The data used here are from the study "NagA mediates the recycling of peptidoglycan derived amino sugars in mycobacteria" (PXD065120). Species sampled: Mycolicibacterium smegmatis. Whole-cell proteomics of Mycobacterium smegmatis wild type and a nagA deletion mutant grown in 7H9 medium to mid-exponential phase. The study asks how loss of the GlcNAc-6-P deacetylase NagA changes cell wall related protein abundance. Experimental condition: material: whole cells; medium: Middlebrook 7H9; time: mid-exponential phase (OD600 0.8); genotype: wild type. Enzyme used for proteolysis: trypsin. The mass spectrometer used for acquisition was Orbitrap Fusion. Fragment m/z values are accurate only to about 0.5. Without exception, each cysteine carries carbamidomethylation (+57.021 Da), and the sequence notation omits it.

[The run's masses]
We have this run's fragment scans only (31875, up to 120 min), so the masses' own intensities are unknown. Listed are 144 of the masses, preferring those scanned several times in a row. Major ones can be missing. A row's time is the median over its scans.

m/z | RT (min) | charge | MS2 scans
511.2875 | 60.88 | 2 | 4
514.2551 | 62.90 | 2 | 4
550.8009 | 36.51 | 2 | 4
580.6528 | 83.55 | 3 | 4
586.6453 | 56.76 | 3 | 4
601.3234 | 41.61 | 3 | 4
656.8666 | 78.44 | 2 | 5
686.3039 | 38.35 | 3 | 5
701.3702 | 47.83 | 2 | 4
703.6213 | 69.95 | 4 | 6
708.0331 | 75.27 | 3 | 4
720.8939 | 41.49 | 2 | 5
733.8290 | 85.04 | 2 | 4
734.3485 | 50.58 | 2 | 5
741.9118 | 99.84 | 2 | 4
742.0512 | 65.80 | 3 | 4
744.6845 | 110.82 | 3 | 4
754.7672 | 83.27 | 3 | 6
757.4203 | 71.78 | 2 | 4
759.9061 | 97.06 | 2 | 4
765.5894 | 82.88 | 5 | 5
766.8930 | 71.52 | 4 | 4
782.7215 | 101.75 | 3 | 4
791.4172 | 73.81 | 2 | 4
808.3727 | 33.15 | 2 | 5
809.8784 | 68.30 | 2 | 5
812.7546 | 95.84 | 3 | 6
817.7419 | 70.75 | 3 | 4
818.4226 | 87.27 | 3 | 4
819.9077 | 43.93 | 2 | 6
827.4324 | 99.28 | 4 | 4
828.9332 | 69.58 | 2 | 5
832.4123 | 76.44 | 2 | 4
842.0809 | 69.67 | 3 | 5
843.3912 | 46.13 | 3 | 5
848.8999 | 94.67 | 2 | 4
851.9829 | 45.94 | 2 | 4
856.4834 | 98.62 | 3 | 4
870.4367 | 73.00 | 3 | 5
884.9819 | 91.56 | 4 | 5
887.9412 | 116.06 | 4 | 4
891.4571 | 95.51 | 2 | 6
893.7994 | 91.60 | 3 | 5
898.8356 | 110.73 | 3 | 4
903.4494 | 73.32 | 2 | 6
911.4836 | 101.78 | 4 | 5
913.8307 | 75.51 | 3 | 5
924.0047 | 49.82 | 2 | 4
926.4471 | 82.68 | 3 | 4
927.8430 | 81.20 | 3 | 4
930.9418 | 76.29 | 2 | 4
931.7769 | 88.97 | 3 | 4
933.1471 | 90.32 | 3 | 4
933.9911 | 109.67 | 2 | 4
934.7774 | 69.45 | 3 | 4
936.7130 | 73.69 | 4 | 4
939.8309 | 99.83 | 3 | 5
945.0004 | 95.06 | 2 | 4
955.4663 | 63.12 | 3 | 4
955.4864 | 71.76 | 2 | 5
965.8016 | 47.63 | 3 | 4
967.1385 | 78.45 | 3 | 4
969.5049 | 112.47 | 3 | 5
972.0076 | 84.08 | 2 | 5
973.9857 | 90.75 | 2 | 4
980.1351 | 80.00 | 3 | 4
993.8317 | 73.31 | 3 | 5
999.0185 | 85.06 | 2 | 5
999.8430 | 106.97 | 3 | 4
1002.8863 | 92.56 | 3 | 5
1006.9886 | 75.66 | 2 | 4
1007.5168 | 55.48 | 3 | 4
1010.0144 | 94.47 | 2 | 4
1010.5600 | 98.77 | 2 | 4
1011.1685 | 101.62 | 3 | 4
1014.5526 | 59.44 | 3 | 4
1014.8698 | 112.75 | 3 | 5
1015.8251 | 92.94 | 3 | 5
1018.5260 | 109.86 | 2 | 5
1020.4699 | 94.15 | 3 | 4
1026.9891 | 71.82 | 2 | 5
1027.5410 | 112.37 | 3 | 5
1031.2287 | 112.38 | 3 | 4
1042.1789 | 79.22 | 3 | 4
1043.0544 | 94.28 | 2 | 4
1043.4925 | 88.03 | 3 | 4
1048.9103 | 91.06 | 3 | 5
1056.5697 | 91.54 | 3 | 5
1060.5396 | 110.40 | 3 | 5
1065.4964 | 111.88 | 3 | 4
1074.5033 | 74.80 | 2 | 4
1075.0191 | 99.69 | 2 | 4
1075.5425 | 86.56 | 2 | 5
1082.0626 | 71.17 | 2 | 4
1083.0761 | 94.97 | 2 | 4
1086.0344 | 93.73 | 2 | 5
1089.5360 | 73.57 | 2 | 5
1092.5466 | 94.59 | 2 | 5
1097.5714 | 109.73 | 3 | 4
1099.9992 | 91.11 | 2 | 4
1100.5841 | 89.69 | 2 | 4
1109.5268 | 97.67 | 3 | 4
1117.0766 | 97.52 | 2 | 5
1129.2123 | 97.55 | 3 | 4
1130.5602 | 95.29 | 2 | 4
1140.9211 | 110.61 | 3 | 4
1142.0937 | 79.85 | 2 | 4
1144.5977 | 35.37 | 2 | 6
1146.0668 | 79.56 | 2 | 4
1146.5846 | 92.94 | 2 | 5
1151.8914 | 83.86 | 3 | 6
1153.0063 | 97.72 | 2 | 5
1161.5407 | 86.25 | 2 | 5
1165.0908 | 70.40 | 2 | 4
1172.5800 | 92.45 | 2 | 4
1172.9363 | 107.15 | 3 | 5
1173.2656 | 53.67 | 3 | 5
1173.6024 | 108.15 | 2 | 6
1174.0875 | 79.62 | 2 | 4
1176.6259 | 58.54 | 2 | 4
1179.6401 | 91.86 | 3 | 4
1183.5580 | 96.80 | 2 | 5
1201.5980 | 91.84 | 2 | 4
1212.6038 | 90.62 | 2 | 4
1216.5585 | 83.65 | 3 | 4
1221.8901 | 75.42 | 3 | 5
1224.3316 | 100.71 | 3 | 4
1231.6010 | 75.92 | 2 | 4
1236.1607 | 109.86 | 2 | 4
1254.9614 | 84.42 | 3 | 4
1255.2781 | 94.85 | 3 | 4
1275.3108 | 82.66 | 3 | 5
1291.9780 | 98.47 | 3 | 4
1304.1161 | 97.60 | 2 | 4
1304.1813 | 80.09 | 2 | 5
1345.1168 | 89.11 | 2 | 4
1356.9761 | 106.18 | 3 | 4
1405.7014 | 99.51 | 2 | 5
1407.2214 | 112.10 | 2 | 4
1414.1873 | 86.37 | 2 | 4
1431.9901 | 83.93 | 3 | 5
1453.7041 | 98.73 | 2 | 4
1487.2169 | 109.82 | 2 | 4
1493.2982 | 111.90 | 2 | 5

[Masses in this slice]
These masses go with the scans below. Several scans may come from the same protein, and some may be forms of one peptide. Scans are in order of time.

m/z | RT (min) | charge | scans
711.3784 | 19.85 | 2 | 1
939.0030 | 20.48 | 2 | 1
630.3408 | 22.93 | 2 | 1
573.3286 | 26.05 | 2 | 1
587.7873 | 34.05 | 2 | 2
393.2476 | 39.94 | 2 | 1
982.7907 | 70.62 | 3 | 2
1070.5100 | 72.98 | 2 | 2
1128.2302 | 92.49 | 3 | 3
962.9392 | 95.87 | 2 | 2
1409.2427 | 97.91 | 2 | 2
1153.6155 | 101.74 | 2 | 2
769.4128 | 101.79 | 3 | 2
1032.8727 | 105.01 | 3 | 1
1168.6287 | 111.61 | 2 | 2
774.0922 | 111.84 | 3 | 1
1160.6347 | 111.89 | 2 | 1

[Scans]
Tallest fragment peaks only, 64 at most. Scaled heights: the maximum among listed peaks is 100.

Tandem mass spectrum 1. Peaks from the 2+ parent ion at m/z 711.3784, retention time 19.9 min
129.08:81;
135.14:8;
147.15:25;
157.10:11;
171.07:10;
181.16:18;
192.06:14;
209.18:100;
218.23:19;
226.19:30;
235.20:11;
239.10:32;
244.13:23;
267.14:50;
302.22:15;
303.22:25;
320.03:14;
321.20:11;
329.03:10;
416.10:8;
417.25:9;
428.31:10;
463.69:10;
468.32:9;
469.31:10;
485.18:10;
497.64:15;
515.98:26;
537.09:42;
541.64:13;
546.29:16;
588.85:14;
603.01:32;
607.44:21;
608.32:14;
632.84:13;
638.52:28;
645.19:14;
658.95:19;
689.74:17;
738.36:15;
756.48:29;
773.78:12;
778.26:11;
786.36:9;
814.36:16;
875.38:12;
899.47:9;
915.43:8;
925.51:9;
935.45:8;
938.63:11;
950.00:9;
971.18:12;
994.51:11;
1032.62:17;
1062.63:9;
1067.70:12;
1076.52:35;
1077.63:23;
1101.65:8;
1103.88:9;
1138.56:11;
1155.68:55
Best match: HEAGGRPTTSPIAK
Confidence in the match: 0.90
Ions assigned: y1 147.15; y2 218.23; y4 428.31; y8 814.36; y12 1155.68; b2 267.14; b6 608.32; b10 994.51; b12²⁺ 603.01; y1-H2O 129.08; a2 239.10

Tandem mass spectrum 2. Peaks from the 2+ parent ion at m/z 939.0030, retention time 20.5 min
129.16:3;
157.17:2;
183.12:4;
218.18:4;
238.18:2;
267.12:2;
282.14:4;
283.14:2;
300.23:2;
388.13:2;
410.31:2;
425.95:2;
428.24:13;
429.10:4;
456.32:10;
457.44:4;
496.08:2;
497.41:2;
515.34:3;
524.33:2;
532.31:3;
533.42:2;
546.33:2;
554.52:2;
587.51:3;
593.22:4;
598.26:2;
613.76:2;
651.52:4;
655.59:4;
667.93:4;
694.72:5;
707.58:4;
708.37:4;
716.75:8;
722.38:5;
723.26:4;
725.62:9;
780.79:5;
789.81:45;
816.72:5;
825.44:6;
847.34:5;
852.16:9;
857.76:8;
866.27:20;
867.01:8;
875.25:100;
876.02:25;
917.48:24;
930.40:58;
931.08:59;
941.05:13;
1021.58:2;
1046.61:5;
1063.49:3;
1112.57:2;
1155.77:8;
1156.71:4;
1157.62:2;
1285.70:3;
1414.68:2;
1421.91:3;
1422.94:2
Against scan 1, the neutral mass is about 455.25 Da heavier. Shared peaks include that scan's y2, y4 and y12. Shifted by that mass: that scan's b2 to 722.38 (b6 here), b6 to 1063.49 (b10 here).
Best match: LADRHEAGGRPTTSPIAK
Confidence in the match: 0.99
Ions assigned: y2 218.18; y4 428.24; y5 515.34; y12 1155.77; y15²⁺ 789.81; b3 300.23; b4 456.32; b5 593.22; b6 722.38; b10 1063.49; b14²⁺ 725.62; b17²⁺ 866.27; y1-H2O 129.16; y4-H2O 410.31; y5-H2O 497.41; b3-H2O 282.14; b10-NH3 1046.61; a2 157.17; precursor-H2O²⁺ 930.40; y4+i 429.10; b4+i 457.44; y12+i 1156.71

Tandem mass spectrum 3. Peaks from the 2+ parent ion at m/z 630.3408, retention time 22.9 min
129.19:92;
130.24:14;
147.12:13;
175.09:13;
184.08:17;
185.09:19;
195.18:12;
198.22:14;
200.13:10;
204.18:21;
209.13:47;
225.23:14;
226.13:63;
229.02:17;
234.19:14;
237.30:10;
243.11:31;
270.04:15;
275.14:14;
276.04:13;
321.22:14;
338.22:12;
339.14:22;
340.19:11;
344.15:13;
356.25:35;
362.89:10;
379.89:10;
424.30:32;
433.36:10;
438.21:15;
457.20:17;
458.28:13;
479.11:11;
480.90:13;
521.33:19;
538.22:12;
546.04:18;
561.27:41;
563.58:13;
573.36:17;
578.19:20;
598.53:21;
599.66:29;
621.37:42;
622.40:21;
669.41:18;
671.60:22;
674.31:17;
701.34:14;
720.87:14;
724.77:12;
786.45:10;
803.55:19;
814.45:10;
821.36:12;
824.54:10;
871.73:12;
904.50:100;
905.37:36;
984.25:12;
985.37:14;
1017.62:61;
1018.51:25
Best match: NKITEIHGYGK
Confidence in the match: 0.99
Ions assigned: y1 147.12; y2 204.18; y4 424.30; y5 561.27; y6 674.31; y7 803.55; y8 904.50; y9 1017.62; y10²⁺ 573.36; b2 243.11; b3 356.25; b4 457.20; y1-H2O 129.19; y7-NH3 786.45; b2-H2O 225.23; b2-NH3 226.13; b3-H2O 338.22; precursor-H2O²⁺ 621.37; y8+i 905.37; y9+i 1018.51

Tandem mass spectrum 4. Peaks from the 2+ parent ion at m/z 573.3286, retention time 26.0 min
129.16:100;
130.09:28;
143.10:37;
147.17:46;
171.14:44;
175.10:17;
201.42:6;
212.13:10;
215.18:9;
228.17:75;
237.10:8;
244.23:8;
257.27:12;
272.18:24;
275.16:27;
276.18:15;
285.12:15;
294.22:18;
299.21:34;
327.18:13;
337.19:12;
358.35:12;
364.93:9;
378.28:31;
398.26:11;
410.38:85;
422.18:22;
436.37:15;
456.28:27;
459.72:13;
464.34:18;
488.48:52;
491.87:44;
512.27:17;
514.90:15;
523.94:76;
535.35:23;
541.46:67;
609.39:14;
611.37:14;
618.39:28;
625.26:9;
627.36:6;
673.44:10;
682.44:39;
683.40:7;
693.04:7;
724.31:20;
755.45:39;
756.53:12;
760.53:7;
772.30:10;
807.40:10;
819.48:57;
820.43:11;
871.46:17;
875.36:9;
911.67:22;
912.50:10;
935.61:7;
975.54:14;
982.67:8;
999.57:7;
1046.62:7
Best match: VAGVHFLM[+15.9949]KK
Confidence in the match: 0.99
Ions assigned: y1 147.17; y2 275.16; y3 422.18; y4 535.35; y5 682.44; y6 819.48; y6²⁺ 410.38; y7²⁺ 459.72; y8 975.54; y8²⁺ 488.48; y9 1046.62; y9²⁺ 523.94; b2 171.14; b3 228.17; b4 327.18; b5 464.34; b6 611.37; b7 724.31; b8 871.46; b9 999.57; y1-H2O 129.16; y2-H2O 257.27; a2 143.10; a4 299.21; b8²⁺ or a5 436.37; y5+i 683.40; y6+i 820.43

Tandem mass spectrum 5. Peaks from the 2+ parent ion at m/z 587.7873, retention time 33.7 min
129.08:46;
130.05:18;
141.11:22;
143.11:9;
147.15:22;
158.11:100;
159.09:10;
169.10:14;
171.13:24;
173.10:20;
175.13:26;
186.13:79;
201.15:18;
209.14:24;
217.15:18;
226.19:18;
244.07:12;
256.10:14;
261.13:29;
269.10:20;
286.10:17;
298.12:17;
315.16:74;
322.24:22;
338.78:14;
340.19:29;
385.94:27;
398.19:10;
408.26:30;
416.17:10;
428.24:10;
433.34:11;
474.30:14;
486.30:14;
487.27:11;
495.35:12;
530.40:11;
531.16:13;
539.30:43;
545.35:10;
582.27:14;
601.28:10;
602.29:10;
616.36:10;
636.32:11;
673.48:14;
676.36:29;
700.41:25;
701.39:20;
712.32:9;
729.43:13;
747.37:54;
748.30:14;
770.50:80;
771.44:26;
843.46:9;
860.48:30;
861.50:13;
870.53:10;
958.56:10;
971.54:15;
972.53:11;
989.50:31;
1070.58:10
Best match: NAEIAHMFNK
Confidence in the match: 0.99
Ions assigned: y1 147.15; y2 261.13; y3 408.26; y4 539.30; y5 676.36; y5²⁺ 338.78; y6 747.37; y7 860.48; y8 989.50; y8²⁺ 495.35; b2 186.13; b3 315.16; b4 428.24; b6 636.32; y1-H2O 129.08; y7-NH3 843.46; y8-H2O 971.54; b2-NH3 169.10; b3-NH3 298.12; a2 158.11; y6+i 748.30; y7+i 861.50

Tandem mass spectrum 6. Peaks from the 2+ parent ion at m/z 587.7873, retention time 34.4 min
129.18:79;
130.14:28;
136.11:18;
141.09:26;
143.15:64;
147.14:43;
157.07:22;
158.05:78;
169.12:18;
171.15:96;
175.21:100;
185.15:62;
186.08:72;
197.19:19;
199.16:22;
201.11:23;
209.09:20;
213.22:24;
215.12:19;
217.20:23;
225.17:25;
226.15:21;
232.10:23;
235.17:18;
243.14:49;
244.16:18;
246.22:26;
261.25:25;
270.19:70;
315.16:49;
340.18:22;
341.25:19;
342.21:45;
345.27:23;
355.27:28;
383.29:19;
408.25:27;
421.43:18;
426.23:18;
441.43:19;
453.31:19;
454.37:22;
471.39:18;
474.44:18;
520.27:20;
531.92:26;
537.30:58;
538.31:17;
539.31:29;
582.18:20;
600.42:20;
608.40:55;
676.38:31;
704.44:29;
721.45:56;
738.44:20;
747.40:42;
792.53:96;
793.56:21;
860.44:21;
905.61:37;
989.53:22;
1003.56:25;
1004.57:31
The same precursor as scan 5. Shared peaks include scan 5's y1, y2, y3, y4, y5, y6, y7 and y8.
Best match: NAEIAHMFNK
Confidence in the match: 0.99
Ions assigned: y1 147.14; y2 261.25; y3 408.25; y4 539.31; y5 676.38; y6 747.40; y7 860.44; y8 989.53; b2 186.08; b3 315.16; y1-H2O 129.18; y2-H2O 243.14; b2-NH3 169.12; a2 158.05

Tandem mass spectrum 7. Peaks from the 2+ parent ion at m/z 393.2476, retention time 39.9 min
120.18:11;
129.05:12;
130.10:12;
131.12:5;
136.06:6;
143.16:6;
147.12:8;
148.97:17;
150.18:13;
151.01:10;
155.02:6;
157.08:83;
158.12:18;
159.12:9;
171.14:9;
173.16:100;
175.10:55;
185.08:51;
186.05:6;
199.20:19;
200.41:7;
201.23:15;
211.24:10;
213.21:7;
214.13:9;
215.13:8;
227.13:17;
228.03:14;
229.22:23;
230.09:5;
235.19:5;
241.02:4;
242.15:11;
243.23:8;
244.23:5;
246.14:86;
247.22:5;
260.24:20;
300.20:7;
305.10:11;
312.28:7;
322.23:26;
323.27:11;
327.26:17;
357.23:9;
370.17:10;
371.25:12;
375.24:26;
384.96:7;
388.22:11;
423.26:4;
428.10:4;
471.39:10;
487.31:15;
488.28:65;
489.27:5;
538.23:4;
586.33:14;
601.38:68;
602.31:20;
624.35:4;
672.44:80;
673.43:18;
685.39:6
Best match: IAILEAR
Confidence in the match: 0.98
Ions assigned: y1 175.10; y2 246.14; y3 375.24; y4 488.28; y5 601.38; y6 672.44; b2 185.08; y3-H2O 357.23; a2 157.08; y4+i 489.27; y5+i 602.31; y6+i 673.43

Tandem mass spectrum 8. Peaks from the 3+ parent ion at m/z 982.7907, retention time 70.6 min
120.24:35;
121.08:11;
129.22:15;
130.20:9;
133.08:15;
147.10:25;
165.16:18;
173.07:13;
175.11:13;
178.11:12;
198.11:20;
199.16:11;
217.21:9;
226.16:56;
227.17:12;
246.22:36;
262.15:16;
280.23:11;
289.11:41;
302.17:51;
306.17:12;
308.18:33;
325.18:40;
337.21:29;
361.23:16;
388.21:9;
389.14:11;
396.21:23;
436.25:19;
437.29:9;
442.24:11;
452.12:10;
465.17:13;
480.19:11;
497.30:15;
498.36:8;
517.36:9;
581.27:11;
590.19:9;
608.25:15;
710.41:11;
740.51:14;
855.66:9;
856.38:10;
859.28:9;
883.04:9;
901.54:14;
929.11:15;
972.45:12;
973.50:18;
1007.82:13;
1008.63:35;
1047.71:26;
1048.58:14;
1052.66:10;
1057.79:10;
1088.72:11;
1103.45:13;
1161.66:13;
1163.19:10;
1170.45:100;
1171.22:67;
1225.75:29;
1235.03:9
Best match: ATFCQPQVASFGLTEEQARDEGYDVK
Confidence in the match: 0.99
Ions assigned: y1 147.10; y2 246.22; y3 361.23; y5 581.27; y6 710.41; y15²⁺ 855.66; y16²⁺ 929.11; y17²⁺ 972.45; y19²⁺ 1057.79; y21²⁺ 1170.45; b2 173.07; b4 480.19; b5 608.25; b3-H2O 302.17; b5-H2O 590.19; y9 or b19-H2O²⁺ 1052.66; immonium F 120.24

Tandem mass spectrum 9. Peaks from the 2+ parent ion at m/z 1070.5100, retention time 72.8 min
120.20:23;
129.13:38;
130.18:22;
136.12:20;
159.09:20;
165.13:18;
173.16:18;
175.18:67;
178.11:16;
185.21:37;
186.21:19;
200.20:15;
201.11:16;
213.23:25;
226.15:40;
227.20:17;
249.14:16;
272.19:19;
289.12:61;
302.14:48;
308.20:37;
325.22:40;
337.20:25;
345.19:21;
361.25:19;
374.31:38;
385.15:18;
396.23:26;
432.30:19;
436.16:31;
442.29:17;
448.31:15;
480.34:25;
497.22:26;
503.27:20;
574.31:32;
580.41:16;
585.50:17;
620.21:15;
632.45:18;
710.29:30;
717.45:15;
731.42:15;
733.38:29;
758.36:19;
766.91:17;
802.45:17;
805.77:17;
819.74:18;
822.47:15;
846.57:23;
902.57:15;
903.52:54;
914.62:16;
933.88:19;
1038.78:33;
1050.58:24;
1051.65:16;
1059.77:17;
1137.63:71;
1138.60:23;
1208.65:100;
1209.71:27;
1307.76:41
Against scan 8, this peptide measures about 806.34 Da lighter. Recurring here: scan 8's b2 and b4. Shifted by that mass, divided by the ion's charge: that scan's y21²⁺ to 766.91 (y14²⁺ here).
Best match: ATFCQPQVASFGLTEEQAR
Confidence in the match: 0.99
Ions assigned: y1 175.18; y3 374.31; y4 503.27; y5 632.45; y6 733.38; y7 846.57; y8 903.52; y9 1050.58; y10 1137.63; y11 1208.65; y12 1307.76; y14²⁺ 766.91; b2 173.16; b4 480.34; b3-H2O 302.14; a5 580.41; immonium F 120.20; y9+i 1051.65; y10+i 1138.60; y11+i 1209.71

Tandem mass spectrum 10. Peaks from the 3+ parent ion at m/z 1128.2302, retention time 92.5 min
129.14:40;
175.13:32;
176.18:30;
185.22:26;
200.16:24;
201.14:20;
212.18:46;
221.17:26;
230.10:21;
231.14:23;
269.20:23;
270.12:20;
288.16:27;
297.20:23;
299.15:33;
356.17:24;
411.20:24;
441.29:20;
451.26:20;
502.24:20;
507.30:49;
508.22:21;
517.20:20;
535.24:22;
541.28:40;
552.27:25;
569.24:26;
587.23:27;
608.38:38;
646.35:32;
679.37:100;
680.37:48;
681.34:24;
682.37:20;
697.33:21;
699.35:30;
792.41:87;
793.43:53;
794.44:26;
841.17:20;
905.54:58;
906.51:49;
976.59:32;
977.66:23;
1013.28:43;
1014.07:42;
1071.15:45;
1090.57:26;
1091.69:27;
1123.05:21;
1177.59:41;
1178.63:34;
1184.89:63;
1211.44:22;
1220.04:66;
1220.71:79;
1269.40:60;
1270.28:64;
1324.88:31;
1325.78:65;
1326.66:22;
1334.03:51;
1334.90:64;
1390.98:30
Best match: FTGPNSLEVALNDGGTEKVEFSNAIIATGSSTR
Confidence in the match: 0.99
Ions assigned: y1 175.13; y5 507.30; y6 608.38; y7 679.37; y8 792.41; y9 905.54; y10 976.59; y11 1090.57; y12 1177.59; y16²⁺ 841.17; y20²⁺ 1013.28; y24²⁺ 1220.04; y25²⁺ 1269.40; y26²⁺ 1334.03; b5 517.20; b2-H2O 231.14; b3-H2O 288.16; b6-NH3 587.23; b7-H2O 699.35; a2 221.17; y13 or y26-H2O²⁺ 1324.88; y5+i 508.22; y7+i 680.37; y8+i 793.43; y10+i 977.66; y12+i 1178.63

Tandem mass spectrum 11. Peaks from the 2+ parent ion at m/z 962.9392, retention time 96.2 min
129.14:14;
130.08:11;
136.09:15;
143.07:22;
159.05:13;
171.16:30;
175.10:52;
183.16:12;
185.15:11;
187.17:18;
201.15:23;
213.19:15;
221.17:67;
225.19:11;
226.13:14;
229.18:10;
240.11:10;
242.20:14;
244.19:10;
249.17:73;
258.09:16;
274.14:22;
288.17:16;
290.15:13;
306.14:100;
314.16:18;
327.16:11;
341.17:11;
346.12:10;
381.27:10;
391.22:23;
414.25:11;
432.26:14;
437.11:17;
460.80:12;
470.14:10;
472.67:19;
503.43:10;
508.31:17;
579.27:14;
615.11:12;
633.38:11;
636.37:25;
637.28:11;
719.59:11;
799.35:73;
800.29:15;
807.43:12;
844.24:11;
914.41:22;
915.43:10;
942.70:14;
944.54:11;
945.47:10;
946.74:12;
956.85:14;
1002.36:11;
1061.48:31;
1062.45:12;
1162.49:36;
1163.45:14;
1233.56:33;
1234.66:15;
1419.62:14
Best match: TFGISGEATFDYGAAFDR
Confidence in the match: 0.99
Ions assigned: y1 175.10; y2 290.15; y3 437.11; y4 508.31; y5 579.27; y6 636.37; y7 799.35; y8 914.41; y9 1061.48; y10 1162.49; y11 1233.56; y13 1419.62; b2 249.17; b3 306.14; b3-H2O 288.17; a2 221.17; a4 391.22; immonium Y 136.09; y6+i 637.28; y7+i 800.29; y8+i 915.43; y9+i 1062.45; y10+i 1163.45; y11+i 1234.66

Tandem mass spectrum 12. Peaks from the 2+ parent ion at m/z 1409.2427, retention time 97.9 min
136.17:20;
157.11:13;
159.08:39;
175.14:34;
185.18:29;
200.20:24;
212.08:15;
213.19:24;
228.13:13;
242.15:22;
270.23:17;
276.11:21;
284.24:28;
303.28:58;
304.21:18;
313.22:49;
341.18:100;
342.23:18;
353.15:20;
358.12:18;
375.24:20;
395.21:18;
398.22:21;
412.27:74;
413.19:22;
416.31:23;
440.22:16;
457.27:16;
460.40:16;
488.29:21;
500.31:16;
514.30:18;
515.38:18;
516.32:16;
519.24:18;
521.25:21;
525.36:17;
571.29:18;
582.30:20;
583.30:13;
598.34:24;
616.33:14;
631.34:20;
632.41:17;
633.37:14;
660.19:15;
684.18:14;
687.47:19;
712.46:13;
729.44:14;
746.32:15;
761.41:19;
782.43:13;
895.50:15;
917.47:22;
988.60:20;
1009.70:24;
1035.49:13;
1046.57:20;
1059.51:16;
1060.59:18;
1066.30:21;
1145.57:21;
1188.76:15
Best match: VLQAIGFAPNVEGYGLEAAGVELTDRK
Confidence in the match: 0.99
Ions assigned: y2 303.28; y4 519.24; y5 632.41; y6 761.41; y8 917.47; y9 988.60; y10 1059.51; y11 1188.76; y19²⁺ 1009.70; b2 213.19; b3 341.18; b4 412.27; b5 525.36; b6 582.30; b7 729.44; b4-NH3 395.21; b7-NH3 712.46; b8-H2O 782.43; a2 185.18; a3 313.22; immonium Y 136.17; b4+i 413.19

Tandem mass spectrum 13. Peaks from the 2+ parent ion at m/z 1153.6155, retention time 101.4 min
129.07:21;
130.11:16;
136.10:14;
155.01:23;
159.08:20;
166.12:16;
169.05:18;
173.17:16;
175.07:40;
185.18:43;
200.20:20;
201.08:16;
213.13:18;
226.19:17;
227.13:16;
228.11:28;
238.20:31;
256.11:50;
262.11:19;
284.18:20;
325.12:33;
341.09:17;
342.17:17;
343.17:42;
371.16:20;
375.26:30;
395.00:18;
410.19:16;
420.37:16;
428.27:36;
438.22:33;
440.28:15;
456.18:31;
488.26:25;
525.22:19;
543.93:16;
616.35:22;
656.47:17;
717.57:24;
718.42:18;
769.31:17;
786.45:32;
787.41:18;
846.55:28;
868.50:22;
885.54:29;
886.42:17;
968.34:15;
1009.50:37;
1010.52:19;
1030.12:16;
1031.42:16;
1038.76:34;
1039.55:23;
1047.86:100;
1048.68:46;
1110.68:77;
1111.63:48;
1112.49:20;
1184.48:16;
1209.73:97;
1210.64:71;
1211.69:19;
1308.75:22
Best match: LVPGTSLSENVVTYETQILSR
Confidence in the match: 0.99
Ions assigned: y1 175.07; y2 262.11; y3 375.26; y4 488.26; y5 616.35; y6 717.57; y7 846.55; y8 1009.50; y9 1110.68; y10 1209.73; y11 1308.75; y19²⁺ 1047.86; b2 213.13; a2 185.18; a5 440.28; immonium Y 136.10; y8+i 1010.52; y9+i 1111.63; y10+i 1210.64

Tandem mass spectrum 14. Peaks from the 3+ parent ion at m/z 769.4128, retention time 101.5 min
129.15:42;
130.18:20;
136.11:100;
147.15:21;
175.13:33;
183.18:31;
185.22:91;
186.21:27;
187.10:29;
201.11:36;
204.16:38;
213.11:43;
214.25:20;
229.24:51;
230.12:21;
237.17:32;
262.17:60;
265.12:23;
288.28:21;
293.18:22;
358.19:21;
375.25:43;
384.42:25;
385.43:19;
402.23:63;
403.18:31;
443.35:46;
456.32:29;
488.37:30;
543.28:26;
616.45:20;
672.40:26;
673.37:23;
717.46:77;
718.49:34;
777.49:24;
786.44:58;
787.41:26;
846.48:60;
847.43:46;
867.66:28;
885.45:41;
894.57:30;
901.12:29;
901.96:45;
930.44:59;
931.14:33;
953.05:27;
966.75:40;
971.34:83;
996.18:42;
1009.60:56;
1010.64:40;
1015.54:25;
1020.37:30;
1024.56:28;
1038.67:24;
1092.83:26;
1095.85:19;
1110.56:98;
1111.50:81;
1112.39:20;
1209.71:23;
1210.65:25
Same neutral mass as scan 13, at another charge and at about the same time. Recurring here: that scan's y3, y4, y5, y6, y7, y8, y9 and y10.
Best match: LVPGTSLSENVVTYETQILSR
Confidence in the match: 0.99
Ions assigned: y1 175.13; y2 262.17; y3 375.25; y4 488.37; y5 616.45; y6 717.46; y7 846.48; y8 1009.60; y9 1110.56; y10 1209.71; b2 213.11; b18²⁺ 966.75; y3-NH3 358.19; y15-H2O²⁺ 867.66; y19-H2O²⁺ 1038.67; b15-H2O²⁺ 786.44; b17-H2O²⁺ 901.12; a2 185.22; immonium Y 136.11; y6+i 718.49; y8+i 1010.64; y9+i 1111.50

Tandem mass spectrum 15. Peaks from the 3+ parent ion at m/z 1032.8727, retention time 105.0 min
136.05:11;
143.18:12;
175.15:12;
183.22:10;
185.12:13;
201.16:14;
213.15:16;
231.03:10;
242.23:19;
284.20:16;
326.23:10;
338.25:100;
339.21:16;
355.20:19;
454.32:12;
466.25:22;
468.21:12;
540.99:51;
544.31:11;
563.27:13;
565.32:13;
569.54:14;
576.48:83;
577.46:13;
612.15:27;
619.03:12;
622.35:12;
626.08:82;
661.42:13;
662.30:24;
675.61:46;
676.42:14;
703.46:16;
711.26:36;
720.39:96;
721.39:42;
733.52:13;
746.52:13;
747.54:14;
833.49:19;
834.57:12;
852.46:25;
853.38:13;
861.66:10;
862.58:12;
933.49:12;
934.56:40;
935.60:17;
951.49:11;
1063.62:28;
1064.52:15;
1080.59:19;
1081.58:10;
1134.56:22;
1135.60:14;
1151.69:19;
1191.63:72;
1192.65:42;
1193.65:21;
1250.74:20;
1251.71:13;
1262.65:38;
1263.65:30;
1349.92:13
Best match: LQLAHVAEAM[+15.9949]AVVAAETIAGAETLPLGDYR
Confidence in the match: 0.99
Ions assigned: y1 175.15; y2 338.25; y6 720.39; y7 833.49; y8 934.56; y9 1063.62; y11 1191.63; y12 1262.65; b2 242.23; b3 355.20; b5 563.27; b6 662.30; b7 733.52; b8 862.58; b9 933.49; b10 1080.59; b10²⁺ 540.99; b11 1151.69; b11²⁺ 576.48; b12 1250.74; b12²⁺ 626.08; b13²⁺ 675.61; b14²⁺ 711.26; b15²⁺ 746.52; b17²⁺ 861.66; b17-H2O²⁺ 852.46; y10 or b11-NH3 1134.56; immonium Y 136.05; y6+i 721.39; y8+i 935.60; y9+i 1064.52; b10+i 1081.58; y11+i 1192.65; b12+i 1251.71; y12+i 1263.65

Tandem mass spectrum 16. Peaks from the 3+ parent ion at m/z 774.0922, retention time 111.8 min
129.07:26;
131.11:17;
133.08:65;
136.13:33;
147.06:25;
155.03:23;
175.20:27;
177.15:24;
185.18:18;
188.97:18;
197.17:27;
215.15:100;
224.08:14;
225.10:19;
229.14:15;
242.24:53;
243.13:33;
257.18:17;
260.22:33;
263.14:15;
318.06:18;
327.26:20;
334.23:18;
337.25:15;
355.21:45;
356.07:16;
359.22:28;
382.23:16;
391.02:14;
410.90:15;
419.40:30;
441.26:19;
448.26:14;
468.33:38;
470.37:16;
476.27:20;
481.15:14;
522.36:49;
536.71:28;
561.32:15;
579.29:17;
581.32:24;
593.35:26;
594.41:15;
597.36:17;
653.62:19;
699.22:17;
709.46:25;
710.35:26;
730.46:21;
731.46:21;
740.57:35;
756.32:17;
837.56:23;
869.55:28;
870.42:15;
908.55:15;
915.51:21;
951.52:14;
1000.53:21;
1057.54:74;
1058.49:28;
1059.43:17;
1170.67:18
Best match: ELPGSIIIAGAGAIGMEFAYVLK
Confidence in the match: 0.99
Ions assigned: y1 147.06; y2 260.22; y3 359.22; y4 522.36; y5 593.35; y6 740.57; y7 869.55; y8 1000.53; y9 1057.54; y10 1170.67; b6 597.36; b7 710.35; b10 951.52; y1-H2O 129.07; y2-H2O 242.24; b2-H2O 225.10; b6-H2O 579.29; a2 215.15; immonium Y 136.13; y7+i 870.42; y9+i 1058.49

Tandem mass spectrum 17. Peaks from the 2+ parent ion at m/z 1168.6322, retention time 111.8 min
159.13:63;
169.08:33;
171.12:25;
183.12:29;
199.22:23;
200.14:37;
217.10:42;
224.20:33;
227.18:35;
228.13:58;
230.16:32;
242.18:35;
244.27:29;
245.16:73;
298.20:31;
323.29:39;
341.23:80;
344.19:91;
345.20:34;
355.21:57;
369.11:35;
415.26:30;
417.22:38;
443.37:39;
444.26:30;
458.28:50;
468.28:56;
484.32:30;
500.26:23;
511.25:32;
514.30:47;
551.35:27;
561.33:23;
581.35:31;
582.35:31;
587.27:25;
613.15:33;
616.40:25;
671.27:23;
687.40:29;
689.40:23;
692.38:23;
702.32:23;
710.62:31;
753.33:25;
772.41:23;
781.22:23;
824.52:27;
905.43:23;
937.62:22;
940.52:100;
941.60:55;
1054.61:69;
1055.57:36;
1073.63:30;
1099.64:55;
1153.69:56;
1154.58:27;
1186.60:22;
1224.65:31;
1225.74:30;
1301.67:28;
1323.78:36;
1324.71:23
Relative to scan 16, the neutral mass is about 16.00 Da heavier. Shared peaks include scan 16's b7. Moved by the same mass: that scan's y9 to 1073.63, y10 to 1186.60.
Best match: ELPGSIIIAGAGAIGM[+15.9949]EFAYVLK
Confidence in the match: 0.60
Ions assigned: y9 1073.63; y10 1186.60; b5 484.32; b7 710.62; y2-H2O 242.18; y3-H2O 341.23; b7-H2O 692.38

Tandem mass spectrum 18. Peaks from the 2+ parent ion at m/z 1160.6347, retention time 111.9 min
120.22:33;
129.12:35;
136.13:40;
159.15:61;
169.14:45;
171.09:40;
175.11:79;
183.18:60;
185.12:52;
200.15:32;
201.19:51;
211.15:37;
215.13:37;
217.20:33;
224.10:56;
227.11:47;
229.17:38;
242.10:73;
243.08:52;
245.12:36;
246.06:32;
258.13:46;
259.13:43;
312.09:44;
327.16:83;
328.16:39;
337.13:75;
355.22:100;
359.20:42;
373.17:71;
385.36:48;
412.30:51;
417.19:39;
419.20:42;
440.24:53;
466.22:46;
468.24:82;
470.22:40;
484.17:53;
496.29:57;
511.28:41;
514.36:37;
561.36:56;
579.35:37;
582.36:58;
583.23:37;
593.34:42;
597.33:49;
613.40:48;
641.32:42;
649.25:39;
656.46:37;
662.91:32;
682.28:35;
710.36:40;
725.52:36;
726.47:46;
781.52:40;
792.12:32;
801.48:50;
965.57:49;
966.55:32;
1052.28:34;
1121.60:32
Same neutral mass as scan 16, at another charge and at about the same time. Recurring here: scan 16's b6, b7, y3 and y5.
Best match: ELPGSIIIAGAGAIGMEFAYVLK
Confidence in the match: 0.90
Ions assigned: y3 359.20; y5 593.34; b5 484.17; b6 597.33; b7 710.36; y2-H2O 242.10; b5-H2O 466.22; a2 215.13; a3 312.09; immonium F 120.22; immonium Y 136.13

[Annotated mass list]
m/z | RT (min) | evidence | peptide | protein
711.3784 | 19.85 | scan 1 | HEAGGRPTTSPIAK | Glycine/D-amino acid oxidase (A0R696)
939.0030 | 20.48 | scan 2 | LADRHEAGGRPTTSPIAK | Glycine/D-amino acid oxidase (A0R696)
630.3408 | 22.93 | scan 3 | NKITEIHGYGK | lpd
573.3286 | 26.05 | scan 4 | VAGVHFLM[+15.9949]KK | lpd
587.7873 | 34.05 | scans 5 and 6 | NAEIAHMFNK | lpd
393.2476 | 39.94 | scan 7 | IAILEAR | Glycine/D-amino acid oxidase (A0R696)
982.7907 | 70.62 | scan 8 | ATFCQPQVASFGLTEEQARDEGYDVK | lpd
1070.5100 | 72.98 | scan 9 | ATFCQPQVASFGLTEEQAR | lpd
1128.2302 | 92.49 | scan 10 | FTGPNSLEVALNDGGTEKVEFSNAIIATGSSTR | lpd
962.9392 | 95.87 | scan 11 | TFGISGEATFDYGAAFDR | lpd
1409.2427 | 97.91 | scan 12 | VLQAIGFAPNVEGYGLEAAGVELTDRK | lpd
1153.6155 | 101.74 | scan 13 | LVPGTSLSENVVTYETQILSR | lpd
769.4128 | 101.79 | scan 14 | LVPGTSLSENVVTYETQILSR | lpd
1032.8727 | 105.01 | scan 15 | LQLAHVAEAM[+15.9949]AVVAAETIAGAETLPLGDYR | lpd
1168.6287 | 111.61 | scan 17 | ELPGSIIIAGAGAIGM[+15.9949]EFAYVLK (uncertain) | lpd, if the peptide is right
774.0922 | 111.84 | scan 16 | ELPGSIIIAGAGAIGMEFAYVLK | lpd
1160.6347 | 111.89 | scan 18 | ELPGSIIIAGAGAIGMEFAYVLK | lpd

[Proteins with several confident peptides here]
- Scans 1, 2 and 7: 3 peptides of Glycine/D-amino acid oxidase (MSMEG_6471, A0R696). These scans cover residues 78-84 and 452-469 of its 479 residues.
- Scans 3, 4, 5, 6, 8, 9, 10, 11, 12, 13, 14, 15, 16 and 18: 11 peptides of Dihydrolipoyl dehydrogenase (lpd, I7FX95). These scans cover residues 55-64, 68-85, 94-191, 263-289, 314-343 and 348-373 of its 464 residues. Scan 17 may belong here too.